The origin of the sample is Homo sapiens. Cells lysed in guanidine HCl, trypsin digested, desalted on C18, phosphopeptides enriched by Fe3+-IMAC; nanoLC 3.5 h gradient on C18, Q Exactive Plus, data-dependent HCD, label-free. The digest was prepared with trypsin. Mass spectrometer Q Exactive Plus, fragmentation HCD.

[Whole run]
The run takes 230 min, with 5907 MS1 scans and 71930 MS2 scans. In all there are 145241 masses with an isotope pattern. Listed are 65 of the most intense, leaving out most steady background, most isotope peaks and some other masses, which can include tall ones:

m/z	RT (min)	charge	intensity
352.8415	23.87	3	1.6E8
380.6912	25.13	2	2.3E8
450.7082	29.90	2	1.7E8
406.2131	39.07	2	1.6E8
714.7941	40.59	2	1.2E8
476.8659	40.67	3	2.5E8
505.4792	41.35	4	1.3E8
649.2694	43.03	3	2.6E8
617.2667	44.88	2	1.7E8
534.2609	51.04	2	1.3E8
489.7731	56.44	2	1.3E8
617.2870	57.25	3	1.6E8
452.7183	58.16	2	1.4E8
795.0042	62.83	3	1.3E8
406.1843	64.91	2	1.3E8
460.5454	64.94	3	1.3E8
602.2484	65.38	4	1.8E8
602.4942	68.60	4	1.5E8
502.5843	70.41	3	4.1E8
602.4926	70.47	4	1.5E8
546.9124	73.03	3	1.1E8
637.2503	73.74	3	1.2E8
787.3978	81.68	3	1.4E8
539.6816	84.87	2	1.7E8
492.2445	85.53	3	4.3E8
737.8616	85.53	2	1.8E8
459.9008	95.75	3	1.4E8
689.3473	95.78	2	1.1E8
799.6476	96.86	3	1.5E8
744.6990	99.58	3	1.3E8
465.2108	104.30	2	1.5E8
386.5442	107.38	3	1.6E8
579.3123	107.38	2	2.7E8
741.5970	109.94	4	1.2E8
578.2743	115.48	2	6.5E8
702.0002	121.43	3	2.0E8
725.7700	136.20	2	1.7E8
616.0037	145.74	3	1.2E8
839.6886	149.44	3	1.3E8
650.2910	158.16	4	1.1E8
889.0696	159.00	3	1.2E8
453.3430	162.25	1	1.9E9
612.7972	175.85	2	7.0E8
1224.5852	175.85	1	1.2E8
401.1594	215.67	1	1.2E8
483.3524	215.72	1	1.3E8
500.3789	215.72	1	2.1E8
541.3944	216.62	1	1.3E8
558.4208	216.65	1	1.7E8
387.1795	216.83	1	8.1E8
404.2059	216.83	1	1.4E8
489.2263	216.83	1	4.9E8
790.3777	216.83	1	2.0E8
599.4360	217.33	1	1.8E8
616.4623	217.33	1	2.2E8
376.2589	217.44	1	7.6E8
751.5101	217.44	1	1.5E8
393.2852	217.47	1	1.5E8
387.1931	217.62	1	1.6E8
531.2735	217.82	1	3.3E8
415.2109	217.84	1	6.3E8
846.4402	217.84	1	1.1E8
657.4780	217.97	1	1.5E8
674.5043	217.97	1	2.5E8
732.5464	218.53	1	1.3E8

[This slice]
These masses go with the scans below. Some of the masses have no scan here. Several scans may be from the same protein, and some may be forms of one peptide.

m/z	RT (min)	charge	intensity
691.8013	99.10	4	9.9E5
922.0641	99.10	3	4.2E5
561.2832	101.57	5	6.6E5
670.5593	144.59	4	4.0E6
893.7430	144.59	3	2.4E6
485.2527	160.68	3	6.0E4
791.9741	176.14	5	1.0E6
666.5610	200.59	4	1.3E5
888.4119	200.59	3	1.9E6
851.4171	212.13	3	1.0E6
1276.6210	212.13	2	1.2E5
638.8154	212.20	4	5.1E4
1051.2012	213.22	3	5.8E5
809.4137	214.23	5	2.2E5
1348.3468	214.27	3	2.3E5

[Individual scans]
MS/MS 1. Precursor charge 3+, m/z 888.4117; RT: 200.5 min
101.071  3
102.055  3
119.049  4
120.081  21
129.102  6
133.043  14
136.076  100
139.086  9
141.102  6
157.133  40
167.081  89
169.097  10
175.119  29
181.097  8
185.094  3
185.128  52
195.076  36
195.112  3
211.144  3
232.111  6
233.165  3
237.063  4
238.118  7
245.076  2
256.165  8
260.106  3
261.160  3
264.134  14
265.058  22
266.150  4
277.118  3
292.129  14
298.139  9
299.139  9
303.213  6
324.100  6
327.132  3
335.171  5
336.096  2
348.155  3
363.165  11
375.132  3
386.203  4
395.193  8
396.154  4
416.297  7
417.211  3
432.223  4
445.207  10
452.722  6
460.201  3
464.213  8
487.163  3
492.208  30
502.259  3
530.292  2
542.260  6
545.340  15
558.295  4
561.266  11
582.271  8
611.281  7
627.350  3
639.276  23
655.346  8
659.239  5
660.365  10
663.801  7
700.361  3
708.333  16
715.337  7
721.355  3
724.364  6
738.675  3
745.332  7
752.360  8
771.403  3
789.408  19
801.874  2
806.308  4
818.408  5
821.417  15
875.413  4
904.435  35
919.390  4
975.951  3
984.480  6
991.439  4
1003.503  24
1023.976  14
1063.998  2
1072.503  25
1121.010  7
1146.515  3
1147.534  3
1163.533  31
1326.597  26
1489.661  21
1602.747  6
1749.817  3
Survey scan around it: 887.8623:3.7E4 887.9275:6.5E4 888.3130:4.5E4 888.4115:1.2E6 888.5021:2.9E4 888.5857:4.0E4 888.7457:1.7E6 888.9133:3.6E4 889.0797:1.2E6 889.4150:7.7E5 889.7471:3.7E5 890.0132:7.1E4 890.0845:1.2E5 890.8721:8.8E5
First choice: ALAPS[Phospho]PPAEFIYYC[Carbamidomethyl]VDEDELKR, probability 0.99
Ions assigned:
ion	m/z
y1	175.119
y2	303.213
y3	416.297
y4	545.340
y5	660.365
y6	789.408
y7	904.435
y7++	452.722
y8	1003.503
y8++	502.259
y9	1163.533
y9++	582.271
y10	1326.597
y10++	663.801
y11	1489.661
y11++	745.332
y12	1602.747
y12++	801.874
y13	1749.817
y13++	875.413
y16++	1023.976
y17++	1072.503
b2	185.128
b3	256.165
y6-H2O	771.403
y6-H2O++	386.203
y9-NH3	1146.515
y17-NH3++	1063.998
a2	157.133
internal AP-CO	141.102
internal AP	169.097
internal PP	195.112
internal C[Carbamidomethyl]V-CO	232.111
internal FI-CO	233.165
internal PS[Phospho]-CO	237.063
internal DE	245.076
internal C[Carbamidomethyl]V	260.106
internal FI	261.160
internal PS[Phospho]	265.058
internal PPA	266.150
internal EF	277.118
internal PAE	298.139
internal YY-CO	299.139
internal YC[Carbamidomethyl]	324.100
internal YY	327.132
internal APS[Phospho]	336.096
internal AEF	348.155
internal C[Carbamidomethyl]VD	375.132
internal PPAE	395.193
internal PAEF	445.207
internal YYC[Carbamidomethyl]	487.163
internal PPAEF	542.260
internal PAEFI	558.295
internal PPAEFI	655.346
internal PS[Phospho]PPAE	659.239
internal PAEFIY	721.355
E immonium	102.055
F immonium	120.081
C(cam) immonium	133.043
Y immonium	136.076

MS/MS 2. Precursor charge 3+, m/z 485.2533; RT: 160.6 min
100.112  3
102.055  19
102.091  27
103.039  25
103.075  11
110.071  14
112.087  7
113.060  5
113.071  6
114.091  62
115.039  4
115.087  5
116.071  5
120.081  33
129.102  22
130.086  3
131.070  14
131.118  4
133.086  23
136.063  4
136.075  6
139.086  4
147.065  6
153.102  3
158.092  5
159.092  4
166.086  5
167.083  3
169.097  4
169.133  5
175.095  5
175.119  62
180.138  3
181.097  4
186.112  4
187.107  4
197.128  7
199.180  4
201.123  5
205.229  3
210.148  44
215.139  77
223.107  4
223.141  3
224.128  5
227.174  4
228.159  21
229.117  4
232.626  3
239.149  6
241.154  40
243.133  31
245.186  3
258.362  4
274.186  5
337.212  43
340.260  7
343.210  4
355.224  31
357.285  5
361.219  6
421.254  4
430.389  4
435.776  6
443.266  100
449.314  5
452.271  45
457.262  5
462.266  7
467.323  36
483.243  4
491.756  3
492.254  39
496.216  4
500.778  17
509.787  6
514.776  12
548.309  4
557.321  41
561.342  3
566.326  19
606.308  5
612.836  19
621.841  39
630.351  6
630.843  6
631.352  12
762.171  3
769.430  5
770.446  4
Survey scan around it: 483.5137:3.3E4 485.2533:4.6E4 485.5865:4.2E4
First choice: LELDVRS[Phospho]VTSVR, probability 0.98
Ions assigned:
ion	m/z
y1	175.119
y2	274.186
y3	361.219
y4	462.266
y8++	492.254
y10++	606.308
b2	243.133
y1-NH3	158.092
y3-H2O	343.210
y6-H3PO4	630.351
y8-H3PO4++	443.266
y8-H2O++	483.243
y9-H3PO4++	500.778
y10-H3PO4++	557.321
y11-H3PO4++	621.841
a2	215.139
E immonium	102.055
R-NH3 immonium	112.087

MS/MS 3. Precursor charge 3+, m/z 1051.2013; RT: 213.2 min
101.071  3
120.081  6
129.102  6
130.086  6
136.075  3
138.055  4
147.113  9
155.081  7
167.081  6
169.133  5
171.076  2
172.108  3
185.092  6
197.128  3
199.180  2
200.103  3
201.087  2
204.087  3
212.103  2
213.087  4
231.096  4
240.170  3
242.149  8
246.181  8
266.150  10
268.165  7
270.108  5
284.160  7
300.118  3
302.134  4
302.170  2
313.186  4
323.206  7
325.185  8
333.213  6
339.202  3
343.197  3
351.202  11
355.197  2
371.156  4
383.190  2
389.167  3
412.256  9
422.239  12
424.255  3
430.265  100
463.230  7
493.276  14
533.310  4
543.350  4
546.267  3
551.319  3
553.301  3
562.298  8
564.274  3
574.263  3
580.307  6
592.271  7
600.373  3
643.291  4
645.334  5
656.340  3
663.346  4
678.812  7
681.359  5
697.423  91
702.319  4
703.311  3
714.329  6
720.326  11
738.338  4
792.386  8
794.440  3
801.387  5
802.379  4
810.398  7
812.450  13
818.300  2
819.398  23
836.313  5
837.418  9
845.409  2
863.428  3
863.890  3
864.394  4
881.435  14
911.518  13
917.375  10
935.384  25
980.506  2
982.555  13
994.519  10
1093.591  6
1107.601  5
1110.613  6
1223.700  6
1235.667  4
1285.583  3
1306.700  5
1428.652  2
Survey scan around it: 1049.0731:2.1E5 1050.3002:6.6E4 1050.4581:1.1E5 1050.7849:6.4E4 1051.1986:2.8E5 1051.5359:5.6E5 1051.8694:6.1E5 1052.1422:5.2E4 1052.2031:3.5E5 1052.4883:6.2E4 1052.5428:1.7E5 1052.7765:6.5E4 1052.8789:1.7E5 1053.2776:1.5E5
First choice: EGASS[Phospho]PVQVPGPVAASTEALLQAVDPGLPSVK, probability 0.70; alternatively EGAS[Phospho]SPVQVPGPVAASTEALLQAVDPGLPSVK, probability 0.20
Positional isomers that this scan does not fully resolve.
Ions assigned, taking the likeliest candidate:
ion	m/z
y1	147.113
y2	246.181
y3	333.213
y4	430.265
y5	543.350
y6	600.373
y7	697.423
y8	812.450
y9	911.518
y10	982.555
y11	1110.613
y12	1223.700
b8	836.313
b9	935.384
b13	1285.583
y1-H2O	129.102
y1-NH3	130.086
y4-H2O	412.256
y8-H2O	794.440
y11-NH3	1093.591
b8-H3PO4	738.338
b8-H2O	818.300
b9-H2O	917.375
internal PG	155.081
internal PS-H2O	167.081
internal PV-CO	169.133
internal QA-CO	172.108
internal PS	185.092
internal PV	197.128
internal QA	200.103
internal EA	201.087
internal DP	213.087
internal TE	231.096
internal LQ	242.149
internal PSV-H2O	266.150
internal PVA	268.165
internal DPG	270.108
internal PSV	284.160
internal TEA	302.134
internal LQA	313.186
internal PVQ	325.185
internal PVAA	339.202
internal VPGP	351.202
internal GLPS	355.197
internal AVDP	383.190
internal ASTE	389.167
internal PGPVA	422.239
internal PVQV	424.255
internal PGPVAA	493.276
internal PGLPSV	551.319
Q immonium	101.071

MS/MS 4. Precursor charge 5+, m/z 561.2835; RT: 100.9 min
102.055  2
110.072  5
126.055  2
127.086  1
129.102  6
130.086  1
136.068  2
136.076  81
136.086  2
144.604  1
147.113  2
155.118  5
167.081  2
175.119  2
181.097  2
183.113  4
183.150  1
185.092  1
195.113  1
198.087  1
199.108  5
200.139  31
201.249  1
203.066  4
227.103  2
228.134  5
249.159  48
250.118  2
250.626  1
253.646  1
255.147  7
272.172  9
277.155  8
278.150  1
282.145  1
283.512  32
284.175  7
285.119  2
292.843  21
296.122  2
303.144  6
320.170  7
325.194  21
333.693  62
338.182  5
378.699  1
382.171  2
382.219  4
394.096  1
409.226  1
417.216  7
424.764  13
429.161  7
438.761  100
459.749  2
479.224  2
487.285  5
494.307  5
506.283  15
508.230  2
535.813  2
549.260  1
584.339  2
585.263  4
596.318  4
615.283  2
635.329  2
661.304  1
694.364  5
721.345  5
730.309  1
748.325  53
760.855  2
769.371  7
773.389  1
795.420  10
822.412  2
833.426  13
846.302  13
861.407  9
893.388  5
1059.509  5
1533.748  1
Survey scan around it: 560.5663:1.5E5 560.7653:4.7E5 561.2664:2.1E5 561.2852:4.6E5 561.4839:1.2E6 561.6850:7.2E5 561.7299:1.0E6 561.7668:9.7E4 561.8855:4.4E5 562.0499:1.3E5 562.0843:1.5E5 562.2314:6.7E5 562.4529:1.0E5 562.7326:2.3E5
First choice: RRPGAQPLPPPPPSQS[Phospho]PEPTEPHPR, probability 0.80; alternatively RRPGAQPLPPPPPS[Phospho]QSPEPTEPHPR, probability 0.15
Positional isomers that this scan does not fully resolve.
Ions assigned, taking the likeliest candidate:
ion	m/z
y1	175.119
y2	272.172
y3	409.226
y4	506.283
y4++	253.646
y5	635.329
y7	833.426
y7++	417.216
b6++	333.693
b7++	382.219
b7+++	255.147
b8++	438.761
b8+++	292.843
b9++	487.285
b9+++	325.194
b10++	535.813
b11++	584.339
y14-H3PO4++	769.371
internal PPS	282.145
E immonium	102.055
H immonium	110.072

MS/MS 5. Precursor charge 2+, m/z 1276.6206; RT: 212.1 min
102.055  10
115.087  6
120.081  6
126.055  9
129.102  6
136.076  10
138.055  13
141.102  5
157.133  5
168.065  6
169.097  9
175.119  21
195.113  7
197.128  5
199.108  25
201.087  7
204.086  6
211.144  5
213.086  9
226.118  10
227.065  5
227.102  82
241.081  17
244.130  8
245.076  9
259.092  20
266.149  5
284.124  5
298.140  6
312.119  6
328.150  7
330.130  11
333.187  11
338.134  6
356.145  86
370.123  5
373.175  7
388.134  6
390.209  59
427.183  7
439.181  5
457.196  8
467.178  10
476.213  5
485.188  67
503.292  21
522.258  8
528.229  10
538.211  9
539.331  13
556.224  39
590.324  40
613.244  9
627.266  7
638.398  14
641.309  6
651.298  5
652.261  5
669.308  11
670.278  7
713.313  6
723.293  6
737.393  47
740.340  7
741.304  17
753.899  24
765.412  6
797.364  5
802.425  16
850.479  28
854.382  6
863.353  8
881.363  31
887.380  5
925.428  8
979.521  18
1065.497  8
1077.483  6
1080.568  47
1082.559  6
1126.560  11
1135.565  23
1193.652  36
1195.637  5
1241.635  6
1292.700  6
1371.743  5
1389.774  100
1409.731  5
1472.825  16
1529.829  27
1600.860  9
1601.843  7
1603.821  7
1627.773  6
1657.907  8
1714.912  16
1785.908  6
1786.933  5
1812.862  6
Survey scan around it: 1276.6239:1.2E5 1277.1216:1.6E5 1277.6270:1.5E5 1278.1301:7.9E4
First choice: LAPEEEAGGAGT[Phospho]PVITEIFSLGGTR, probability 0.99
Ions assigned:
ion	m/z
y1	175.119
y3	333.187
y4	390.209
y5	503.292
y6	590.324
y7	737.393
y8	850.479
y9	979.521
y10	1080.568
y11	1193.652
y13	1389.774
b6	669.308
b7	740.340
b8	797.364
b9	854.382
b10	925.428
y15-H3PO4	1529.829
y15-H3PO4++	765.412
y16-H3PO4	1600.860
y18-H3PO4	1714.912
y23-H3PO4++	1135.565
b5-H2O	522.258
b6-H2O	651.298
a2	157.133
a6	641.309
internal AP-CO	141.102
internal AP	169.097
internal PV	197.128
internal PE-CO	199.108
internal EA	201.087
internal PE	227.102
internal EE-H2O	241.081
internal EE	259.092
internal APE	298.140
internal EEA-H2O	312.119
internal EEA	330.130
internal PEE-H2O	338.134
internal PEE	356.145
internal EEE-H2O	370.123
internal EEE	388.134
internal APEE	427.183
internal PEEE	485.188
internal PEEEA	556.224
internal PEEEAG	613.244
E immonium	102.055
F immonium	120.081

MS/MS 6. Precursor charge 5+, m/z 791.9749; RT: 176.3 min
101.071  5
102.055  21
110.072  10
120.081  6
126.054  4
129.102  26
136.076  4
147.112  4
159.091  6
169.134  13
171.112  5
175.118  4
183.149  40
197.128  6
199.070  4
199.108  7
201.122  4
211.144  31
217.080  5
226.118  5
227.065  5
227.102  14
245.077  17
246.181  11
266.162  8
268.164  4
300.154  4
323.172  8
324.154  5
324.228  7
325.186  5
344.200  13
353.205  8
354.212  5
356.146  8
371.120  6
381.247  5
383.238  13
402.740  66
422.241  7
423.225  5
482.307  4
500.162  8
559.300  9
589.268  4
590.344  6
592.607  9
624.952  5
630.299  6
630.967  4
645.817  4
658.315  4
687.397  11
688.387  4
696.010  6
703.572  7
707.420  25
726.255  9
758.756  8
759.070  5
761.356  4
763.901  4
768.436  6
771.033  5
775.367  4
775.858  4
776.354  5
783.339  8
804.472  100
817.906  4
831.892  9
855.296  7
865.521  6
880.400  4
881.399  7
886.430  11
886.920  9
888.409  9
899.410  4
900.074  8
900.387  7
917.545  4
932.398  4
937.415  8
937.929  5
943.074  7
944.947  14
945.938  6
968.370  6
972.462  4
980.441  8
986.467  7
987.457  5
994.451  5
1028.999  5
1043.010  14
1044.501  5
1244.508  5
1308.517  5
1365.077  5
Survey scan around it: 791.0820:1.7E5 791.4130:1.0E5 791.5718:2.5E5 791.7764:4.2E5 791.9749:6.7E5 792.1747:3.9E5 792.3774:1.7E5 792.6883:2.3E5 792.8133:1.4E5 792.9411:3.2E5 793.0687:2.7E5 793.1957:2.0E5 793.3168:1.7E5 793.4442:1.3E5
First choice: LPLGGWAEDGQSASRHPEPVPEEGS[Phospho]EDELPPQVHKV as its M+2 isotope, probability 0.90
Ions assigned:
ion	m/z
y2	246.181
y3	383.238
y4	482.307
y6	707.420
y6++	354.212
y7	804.472
y7++	402.740
y8	917.545
b2	211.144
b3	324.228
b4	381.247
b16++	831.892
b18++	944.947
b18+++	630.299
b20++	1043.010
b22+++	771.033
y16-H3PO4++	886.430
a2	183.149
internal PV-CO	169.134
internal LG	171.112
internal PV	197.128
internal PE-CO	199.108
internal ED-CO	217.080
internal PQ	226.118
internal ED-H2O	227.065
internal PE	227.102
internal ED	245.077
internal HK	266.162
internal PLG	268.164
internal PPQ	323.172
internal PEP	324.154
internal PQV	325.186
internal PEE	356.146
internal PPQV	422.241
internal PEPV	423.225
internal PPQVH	559.300
Q immonium	101.071
E immonium	102.055
H immonium	110.072
W immonium	159.091

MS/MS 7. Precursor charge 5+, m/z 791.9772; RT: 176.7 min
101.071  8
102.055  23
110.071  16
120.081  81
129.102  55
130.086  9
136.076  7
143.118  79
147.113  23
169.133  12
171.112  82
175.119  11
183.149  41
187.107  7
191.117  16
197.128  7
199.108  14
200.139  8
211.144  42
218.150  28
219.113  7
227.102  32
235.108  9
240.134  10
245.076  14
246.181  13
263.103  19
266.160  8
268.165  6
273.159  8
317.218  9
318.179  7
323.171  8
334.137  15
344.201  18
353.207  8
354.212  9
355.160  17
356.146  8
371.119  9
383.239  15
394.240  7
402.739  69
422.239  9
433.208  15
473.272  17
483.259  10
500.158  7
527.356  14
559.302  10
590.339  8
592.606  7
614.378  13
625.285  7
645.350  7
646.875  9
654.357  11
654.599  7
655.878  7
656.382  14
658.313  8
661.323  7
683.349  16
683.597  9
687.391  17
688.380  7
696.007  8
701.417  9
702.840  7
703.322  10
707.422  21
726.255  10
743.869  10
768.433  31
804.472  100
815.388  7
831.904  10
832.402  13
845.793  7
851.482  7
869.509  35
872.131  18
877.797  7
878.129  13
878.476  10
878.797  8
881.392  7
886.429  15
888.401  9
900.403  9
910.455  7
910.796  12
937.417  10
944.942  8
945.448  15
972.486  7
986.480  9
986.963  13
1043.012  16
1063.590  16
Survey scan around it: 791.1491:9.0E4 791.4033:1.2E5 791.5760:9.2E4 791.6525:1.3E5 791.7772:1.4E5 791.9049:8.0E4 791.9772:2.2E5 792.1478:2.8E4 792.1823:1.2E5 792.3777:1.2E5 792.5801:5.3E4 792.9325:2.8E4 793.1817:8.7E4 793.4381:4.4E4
First choice: LPLGGWAEDGQSASRHPEPVPEEGS[Phospho]EDELPPQVHKV as its M+2 isotope, probability 0.60; alternatively something else, probability 0.40
Ions assigned:
ion	m/z
y2	246.181
y3	383.239
y6	707.422
y6++	354.212
y7	804.472
y7++	402.739
b2	211.144
b16++	831.904
b18++	944.942
b20++	1043.012
y16-H3PO4++	886.429
a2	183.149
internal PLG	268.165
internal PPQ	323.171
internal PEE	356.146
internal PPQV	422.239
internal PPQVH	559.302
internal PQVHK	590.339
internal PPQVHK	687.391
Q immonium	101.071
E immonium	102.055
H immonium	110.071
b16++ 13C	832.402
b18++ 13C	945.448

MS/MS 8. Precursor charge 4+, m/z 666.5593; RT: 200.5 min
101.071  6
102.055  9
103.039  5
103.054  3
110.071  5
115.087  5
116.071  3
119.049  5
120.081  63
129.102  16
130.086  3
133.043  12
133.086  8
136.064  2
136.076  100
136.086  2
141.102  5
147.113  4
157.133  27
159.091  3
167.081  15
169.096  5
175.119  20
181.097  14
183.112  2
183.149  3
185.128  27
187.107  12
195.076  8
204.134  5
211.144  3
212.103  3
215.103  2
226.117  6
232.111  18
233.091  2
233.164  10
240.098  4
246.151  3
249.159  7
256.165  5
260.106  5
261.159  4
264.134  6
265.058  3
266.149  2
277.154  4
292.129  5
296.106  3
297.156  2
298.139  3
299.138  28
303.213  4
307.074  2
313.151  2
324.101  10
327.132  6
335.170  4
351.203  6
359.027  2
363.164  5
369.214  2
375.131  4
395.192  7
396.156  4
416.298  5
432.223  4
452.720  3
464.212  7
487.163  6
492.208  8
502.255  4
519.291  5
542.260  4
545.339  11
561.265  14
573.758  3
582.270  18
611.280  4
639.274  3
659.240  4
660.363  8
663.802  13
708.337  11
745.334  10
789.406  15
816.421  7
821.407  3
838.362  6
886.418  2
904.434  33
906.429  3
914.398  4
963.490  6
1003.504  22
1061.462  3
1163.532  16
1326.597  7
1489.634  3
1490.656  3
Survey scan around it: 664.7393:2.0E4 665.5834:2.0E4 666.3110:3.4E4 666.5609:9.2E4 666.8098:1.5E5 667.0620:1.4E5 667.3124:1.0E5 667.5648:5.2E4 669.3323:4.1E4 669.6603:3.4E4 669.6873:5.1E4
Same neutral mass as scan 1, at another charge and at about the same time. Recurring here: scan 1's y7++, y8, y8++, y9, y9++, y10, y10++ and y11++.
First choice: ALAPS[Phospho]PPAEFIYYC[Carbamidomethyl]VDEDELKR, probability 0.99
Ions assigned:
ion	m/z
y1	175.119
y2	303.213
y3	416.298
y4	545.339
y5	660.363
y6	789.406
y7	904.434
y7++	452.720
y8	1003.504
y8++	502.255
y8+++	335.170
y9	1163.532
y9++	582.270
y10	1326.597
y10++	663.802
y11++	745.334
b2	185.128
b3	256.165
b9	914.398
b10	1061.462
y7-H2O	886.418
y9-NH3++	573.758
b6-H3PO4	519.291
b9-H3PO4	816.421
b10-H3PO4	963.490
a2	157.133
internal AP-CO	141.102
internal AP	169.096
internal VD-CO	187.107
internal VD	215.103
internal C[Carbamidomethyl]V-CO	232.111
internal FI-CO	233.164
internal IY-CO	249.159
internal C[Carbamidomethyl]V	260.106
internal FI	261.159
internal PS[Phospho]	265.058
internal PPA	266.149
internal IY	277.154
internal YC[Carbamidomethyl]-CO	296.106
internal PAE	298.139
internal YY-CO	299.138
internal YC[Carbamidomethyl]	324.101
internal YY	327.132
internal C[Carbamidomethyl]VD	375.131
internal PPAE	395.192
internal YYC[Carbamidomethyl]	487.163
internal PPAEF	542.260
internal PS[Phospho]PPAE	659.240
E immonium	102.055
F immonium	120.081
C(cam) immonium	133.043
Y immonium	136.076

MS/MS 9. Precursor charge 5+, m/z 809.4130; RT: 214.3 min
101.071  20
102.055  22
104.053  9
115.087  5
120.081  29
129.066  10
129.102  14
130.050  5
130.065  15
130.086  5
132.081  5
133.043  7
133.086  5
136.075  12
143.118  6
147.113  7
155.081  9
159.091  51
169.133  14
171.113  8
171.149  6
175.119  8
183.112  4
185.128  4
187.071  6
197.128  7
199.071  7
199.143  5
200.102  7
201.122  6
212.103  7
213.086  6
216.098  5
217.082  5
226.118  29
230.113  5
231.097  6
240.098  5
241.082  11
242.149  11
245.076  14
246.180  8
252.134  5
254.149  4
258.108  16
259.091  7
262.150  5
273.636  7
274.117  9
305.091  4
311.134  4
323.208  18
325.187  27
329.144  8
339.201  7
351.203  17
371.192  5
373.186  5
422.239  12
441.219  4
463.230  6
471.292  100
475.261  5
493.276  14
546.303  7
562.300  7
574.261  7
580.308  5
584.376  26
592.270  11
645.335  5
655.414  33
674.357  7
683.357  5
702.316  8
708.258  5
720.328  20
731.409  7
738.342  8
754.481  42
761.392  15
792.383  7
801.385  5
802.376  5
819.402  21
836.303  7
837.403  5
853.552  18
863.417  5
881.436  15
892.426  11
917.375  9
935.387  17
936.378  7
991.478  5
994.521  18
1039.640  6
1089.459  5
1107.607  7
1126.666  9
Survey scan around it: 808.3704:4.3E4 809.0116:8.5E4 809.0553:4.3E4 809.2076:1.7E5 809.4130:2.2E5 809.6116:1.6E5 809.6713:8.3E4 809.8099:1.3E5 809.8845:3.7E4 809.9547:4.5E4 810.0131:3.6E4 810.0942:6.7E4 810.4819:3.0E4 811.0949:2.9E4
First choice: EGASS[Phospho]PVQVPGPVAASTEALLQEAQC[Carbamidomethyl]SGLSWVVALPQVK as its M+2 isotope, probability 0.75; alternatively EGAS[Phospho]SPVQVPGPVAASTEALLQEAQC[Carbamidomethyl]SGLSWVVALPQVK as its M+2 isotope, probability 0.10
Positional isomers that this scan does not fully resolve.
Ions assigned, taking the likeliest candidate:
ion	m/z
y1	147.113
y2	246.180
y4	471.292
y5	584.376
y6	655.414
y7	754.481
y8	853.552
y10	1126.666
b2	187.071
b3	258.108
b7	708.258
b9	935.387
b11	1089.459
y1-H2O	129.102
y1-NH3	130.086
b3-H2O	240.098
b8-H3PO4	738.342
b9-H3PO4	837.403
b9-H2O	917.375
b11-H3PO4	991.478
a1	102.055
a3	230.113
internal GAS	216.098
internal VAA	242.149
internal PGP	252.134
internal VPG	254.149
internal C[Carbamidomethyl]SG	305.091
internal QEA-H2O	311.134
internal PVQ	325.187
internal QEA	329.144
internal LPQ	339.201
internal VPGP	351.203
internal LQE	371.192
internal SWV	373.186
internal PGPVA	422.239
internal PGPVAA	493.276
Q immonium	101.071
C(cam) immonium	133.043
W immonium	159.091

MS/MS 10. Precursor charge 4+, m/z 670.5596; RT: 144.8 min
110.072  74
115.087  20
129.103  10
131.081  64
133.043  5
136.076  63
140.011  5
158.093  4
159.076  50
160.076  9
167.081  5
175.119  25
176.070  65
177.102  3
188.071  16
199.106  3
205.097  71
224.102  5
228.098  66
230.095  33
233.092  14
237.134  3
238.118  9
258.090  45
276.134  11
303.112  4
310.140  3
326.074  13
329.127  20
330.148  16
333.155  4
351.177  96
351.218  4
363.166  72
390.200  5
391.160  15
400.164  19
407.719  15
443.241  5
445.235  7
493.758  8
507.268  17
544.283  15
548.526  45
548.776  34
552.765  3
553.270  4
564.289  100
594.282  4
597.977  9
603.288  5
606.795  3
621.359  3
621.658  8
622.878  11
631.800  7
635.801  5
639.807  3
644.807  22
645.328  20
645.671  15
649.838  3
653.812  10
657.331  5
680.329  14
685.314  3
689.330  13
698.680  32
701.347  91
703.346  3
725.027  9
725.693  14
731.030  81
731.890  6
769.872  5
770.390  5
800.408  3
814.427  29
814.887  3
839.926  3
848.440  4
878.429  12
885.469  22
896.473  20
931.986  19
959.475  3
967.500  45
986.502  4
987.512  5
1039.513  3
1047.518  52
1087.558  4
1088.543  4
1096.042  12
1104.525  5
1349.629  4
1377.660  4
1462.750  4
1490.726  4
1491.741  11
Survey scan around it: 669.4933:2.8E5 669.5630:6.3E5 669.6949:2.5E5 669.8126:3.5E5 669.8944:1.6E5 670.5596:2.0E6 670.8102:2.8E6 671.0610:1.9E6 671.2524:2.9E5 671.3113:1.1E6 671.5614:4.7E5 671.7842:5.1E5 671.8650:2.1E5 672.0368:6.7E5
First choice: SAS[Phospho]YPC[Carbamidomethyl]AAPRPGAPETTALHGGFQR, probability 0.95
Ions assigned:
ion	m/z
y1	175.119
y4	507.268
y5	564.289
y6	701.347
y6++	351.177
y7	814.427
y7++	407.719
y8	885.469
y8++	443.241
y9	986.502
y9++	493.758
y10	1087.558
y10++	544.283
y12++	657.331
y17++	896.473
y17+++	597.977
y18++	931.986
y18+++	621.658
y19++	967.500
y19+++	645.328
y20++	1047.518
y20+++	698.680
y21++	1096.042
y21+++	731.030
b2	159.076
b3	326.074
y1-NH3	158.093
b3-H3PO4	228.098
b4-H3PO4	391.160
a2	131.081
internal GF-CO	177.102
internal GF	205.097
internal PC[Carbamidomethyl]-CO	230.095
internal PC[Carbamidomethyl]	258.090
internal FQ	276.134
internal C[Carbamidomethyl]AA	303.112
internal PC[Carbamidomethyl]A	329.127
internal GFQ	333.155
internal PC[Carbamidomethyl]AA	400.164
H immonium	110.072
C(cam) immonium	133.043
Y immonium	136.076
y9 13C	987.512

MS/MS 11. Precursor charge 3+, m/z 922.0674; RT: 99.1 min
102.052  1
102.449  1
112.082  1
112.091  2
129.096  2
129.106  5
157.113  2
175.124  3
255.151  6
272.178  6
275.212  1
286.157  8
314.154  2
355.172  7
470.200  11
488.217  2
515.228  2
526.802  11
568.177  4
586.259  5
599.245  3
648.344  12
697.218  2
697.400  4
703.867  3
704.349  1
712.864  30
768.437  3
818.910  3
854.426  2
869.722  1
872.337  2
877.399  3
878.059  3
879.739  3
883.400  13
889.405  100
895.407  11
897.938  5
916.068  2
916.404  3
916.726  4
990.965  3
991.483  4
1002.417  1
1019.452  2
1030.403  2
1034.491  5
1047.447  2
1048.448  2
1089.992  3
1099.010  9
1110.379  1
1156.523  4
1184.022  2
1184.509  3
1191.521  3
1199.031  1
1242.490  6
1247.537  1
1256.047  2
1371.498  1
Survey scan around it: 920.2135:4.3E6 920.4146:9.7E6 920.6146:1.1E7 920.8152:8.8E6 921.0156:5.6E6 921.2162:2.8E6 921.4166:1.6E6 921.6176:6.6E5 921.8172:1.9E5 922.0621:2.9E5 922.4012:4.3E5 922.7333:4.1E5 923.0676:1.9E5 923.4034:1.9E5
First choice: RES[Phospho]DESGESAPDEGGEGARAPQSIPR, probability 0.90
Ions assigned:
ion	m/z
y6	697.400
y7	768.437
y10++	526.802
y13++	648.344
y14++	712.864
y16++	818.910
y17++	854.426
y18++	897.938
y20++	990.965
y21++	1034.491
y22++	1099.010
y23++	1156.523
b4	568.177
b5	697.218
y14-H2O++	703.867
y14-NH3++	704.349
y22-H2O++	1089.992
b3-H3PO4	355.172
b4-H3PO4	470.200
b5-H3PO4	599.245
b8-H3PO4	872.337
b10-H3PO4	1030.403
b10-H2O	1110.379
b12-H3PO4	1242.490
precursor-H3PO4+++	889.405
precursor-H2O+++	916.068
precursor-H2O+++ 13C	916.404

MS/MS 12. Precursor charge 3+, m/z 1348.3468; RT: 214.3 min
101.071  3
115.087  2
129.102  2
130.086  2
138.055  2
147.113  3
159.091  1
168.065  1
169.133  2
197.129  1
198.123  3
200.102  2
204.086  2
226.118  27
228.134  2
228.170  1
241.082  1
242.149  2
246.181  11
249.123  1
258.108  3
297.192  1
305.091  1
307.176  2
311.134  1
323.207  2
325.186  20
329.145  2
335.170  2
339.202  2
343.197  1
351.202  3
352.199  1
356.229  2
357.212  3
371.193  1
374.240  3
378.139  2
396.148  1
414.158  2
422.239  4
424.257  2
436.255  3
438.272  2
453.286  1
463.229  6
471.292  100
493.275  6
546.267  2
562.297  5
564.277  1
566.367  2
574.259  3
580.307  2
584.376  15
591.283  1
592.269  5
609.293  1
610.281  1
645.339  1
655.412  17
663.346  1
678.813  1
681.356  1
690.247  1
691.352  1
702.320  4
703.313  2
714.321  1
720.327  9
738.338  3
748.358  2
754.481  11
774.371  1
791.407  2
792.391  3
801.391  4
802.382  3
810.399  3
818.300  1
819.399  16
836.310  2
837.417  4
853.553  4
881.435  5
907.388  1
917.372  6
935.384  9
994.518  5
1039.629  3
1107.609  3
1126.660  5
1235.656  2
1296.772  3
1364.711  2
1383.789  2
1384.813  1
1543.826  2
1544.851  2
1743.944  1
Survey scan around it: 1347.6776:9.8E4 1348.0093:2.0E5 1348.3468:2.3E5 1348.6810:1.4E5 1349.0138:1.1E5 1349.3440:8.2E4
First choice: EGASS[Phospho]PVQVPGPVAASTEALLQEAQC[Carbamidomethyl]SGLSWVVALPQVK as its M+2 isotope, probability 0.70; alternatively EGAS[Phospho]SPVQVPGPVAASTEALLQEAQC[Carbamidomethyl]SGLSWVVALPQVK as its M+2 isotope, probability 0.15
Positional isomers that this scan does not fully resolve.
Ions assigned, taking the likeliest candidate:
ion	m/z
y1	147.113
y2	246.181
y3	374.240
y4	471.292
y5	584.376
y6	655.412
y7	754.481
y8	853.553
y9	1039.629
y10	1126.660
y12	1296.772
y13	1383.789
y14	1543.826
b3	258.108
b8	836.310
b9	935.384
y1-H2O	129.102
y1-NH3	130.086
y2-H2O	228.170
y3-H2O	356.229
y3-NH3	357.212
b5-H3PO4	414.158
b7-H3PO4	610.281
b7-H2O	690.247
b8-H3PO4	738.338
b8-H2O	818.300
b9-H3PO4	837.417
b9-H2O	917.372
a9	907.388
internal PV-CO	169.133
internal PV	197.129
internal PQ-CO	198.123
internal AQ	200.102
internal PQ	226.118
internal VQ	228.134
internal LQ	242.149
internal C[Carbamidomethyl]SG	305.091
internal QEA-H2O	311.134
internal PVQ	325.186
internal QEA	329.145
internal LPQ	339.202
internal VPGP	351.202
internal LQE	371.193
internal PGPVA	422.239
internal PVQV	424.257
internal LPQV	438.272
internal PGPVAA	493.275
Q immonium	101.071
W immonium	159.091

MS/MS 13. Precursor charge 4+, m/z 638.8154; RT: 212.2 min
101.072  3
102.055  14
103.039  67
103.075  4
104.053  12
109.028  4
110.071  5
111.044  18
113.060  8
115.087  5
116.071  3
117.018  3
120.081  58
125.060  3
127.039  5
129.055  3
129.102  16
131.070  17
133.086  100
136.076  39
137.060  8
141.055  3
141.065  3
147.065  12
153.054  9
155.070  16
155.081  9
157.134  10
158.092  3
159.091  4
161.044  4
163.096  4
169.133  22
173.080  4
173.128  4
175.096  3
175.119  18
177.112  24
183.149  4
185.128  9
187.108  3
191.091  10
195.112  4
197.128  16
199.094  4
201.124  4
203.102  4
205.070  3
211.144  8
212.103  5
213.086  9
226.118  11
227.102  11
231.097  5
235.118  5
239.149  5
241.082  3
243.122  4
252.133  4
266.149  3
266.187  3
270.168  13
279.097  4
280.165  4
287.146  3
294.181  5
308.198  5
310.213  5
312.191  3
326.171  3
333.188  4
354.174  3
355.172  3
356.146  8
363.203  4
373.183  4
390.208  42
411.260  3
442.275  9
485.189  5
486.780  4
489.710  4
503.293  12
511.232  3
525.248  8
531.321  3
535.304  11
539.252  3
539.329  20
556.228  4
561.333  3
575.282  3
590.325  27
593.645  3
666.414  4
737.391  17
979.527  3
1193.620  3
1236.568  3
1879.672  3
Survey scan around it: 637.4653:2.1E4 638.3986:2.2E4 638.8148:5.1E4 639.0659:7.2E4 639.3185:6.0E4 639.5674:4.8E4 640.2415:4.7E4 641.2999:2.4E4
The same neutral mass as scan 5, in a different charge state and at about the same time. Recurring here: scan 5's y1, y3, y4, y5, y6, y7 and y9.
First choice: LAPEEEAGGAGT[Phospho]PVITEIFSLGGTR, probability 0.70; alternatively LAPEEEAGGAGTPVIT[Phospho]EIFSLGGTR, probability 0.20
Positional isomers that this scan does not fully resolve.
Ions assigned, taking the likeliest candidate:
ion	m/z
y1	175.119
y3	333.188
y4	390.208
y5	503.293
y6	590.325
y7	737.391
y9	979.527
b2	185.128
y1-NH3	158.092
y4-NH3	373.183
a2	157.134
internal PVI	310.213
internal PEE	356.146
internal PVIT	411.260
internal PEEE	485.189
internal PEEEA	556.228
E immonium	102.055
F immonium	120.081

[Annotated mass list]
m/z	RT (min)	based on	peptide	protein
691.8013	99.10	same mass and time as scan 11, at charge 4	RES[Phospho]DESGESAPDEGGEGARAPQSIPR	ATG9A
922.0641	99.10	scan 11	RES[Phospho]DESGESAPDEGGEGARAPQSIPR	ATG9A
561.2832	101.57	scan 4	RRPGAQPLPPPPPSQS[Phospho]PEPTEPHPR (site uncertain)	MBD1
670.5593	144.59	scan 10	SAS[Phospho]YPC[Carbamidomethyl]AAPRPGAPETTALHGGFQR	ATG9A
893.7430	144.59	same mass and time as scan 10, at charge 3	SAS[Phospho]YPC[Carbamidomethyl]AAPRPGAPETTALHGGFQR	ATG9A
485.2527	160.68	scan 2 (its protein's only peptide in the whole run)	LELDVRS[Phospho]VTSVR	SLX9 (rests on one peptide)
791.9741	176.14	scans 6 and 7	LPLGGWAEDGQSASRHPEPVPEEGS[Phospho]EDELPPQVHKV as its M+2 isotope	ATG9A
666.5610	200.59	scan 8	ALAPS[Phospho]PPAEFIYYC[Carbamidomethyl]VDEDELKR	a variant or close relative of MBD1
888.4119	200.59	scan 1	ALAPS[Phospho]PPAEFIYYC[Carbamidomethyl]VDEDELKR	a variant or close relative of MBD1
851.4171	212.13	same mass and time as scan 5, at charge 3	LAPEEEAGGAGT[Phospho]PVITEIFSLGGTR	MBD1
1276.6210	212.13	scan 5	LAPEEEAGGAGT[Phospho]PVITEIFSLGGTR	MBD1
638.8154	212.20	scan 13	LAPEEEAGGAGT[Phospho]PVITEIFSLGGTR (site uncertain)	MBD1
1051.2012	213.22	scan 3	EGASS[Phospho]PVQVPGPVAASTEALLQAVDPGLPSVK (site uncertain)	a variant or close relative of MBD1
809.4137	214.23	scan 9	EGASS[Phospho]PVQVPGPVAASTEALLQEAQC[Carbamidomethyl]SGLSWVVALPQVK as its M+2 isotope (site uncertain)	MBD1
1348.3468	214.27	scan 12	EGASS[Phospho]PVQVPGPVAASTEALLQEAQC[Carbamidomethyl]SGLSWVVALPQVK as its M+2 isotope (site uncertain)	MBD1

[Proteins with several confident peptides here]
- Scans 1, 3, 4, 5, 8, 9, 12 and 13: 5 peptides of Methyl-CpG-binding domain protein 1 (MBD1, Q9UIS9) or of its close relatives.
- Scans 6, 10 and 11: 3 peptides of Autophagy-related protein 9A (ATG9A, Q7Z3C6). These scans cover residues 733-783 and 804-839 of its 839 residues. Scan 7 may belong here too.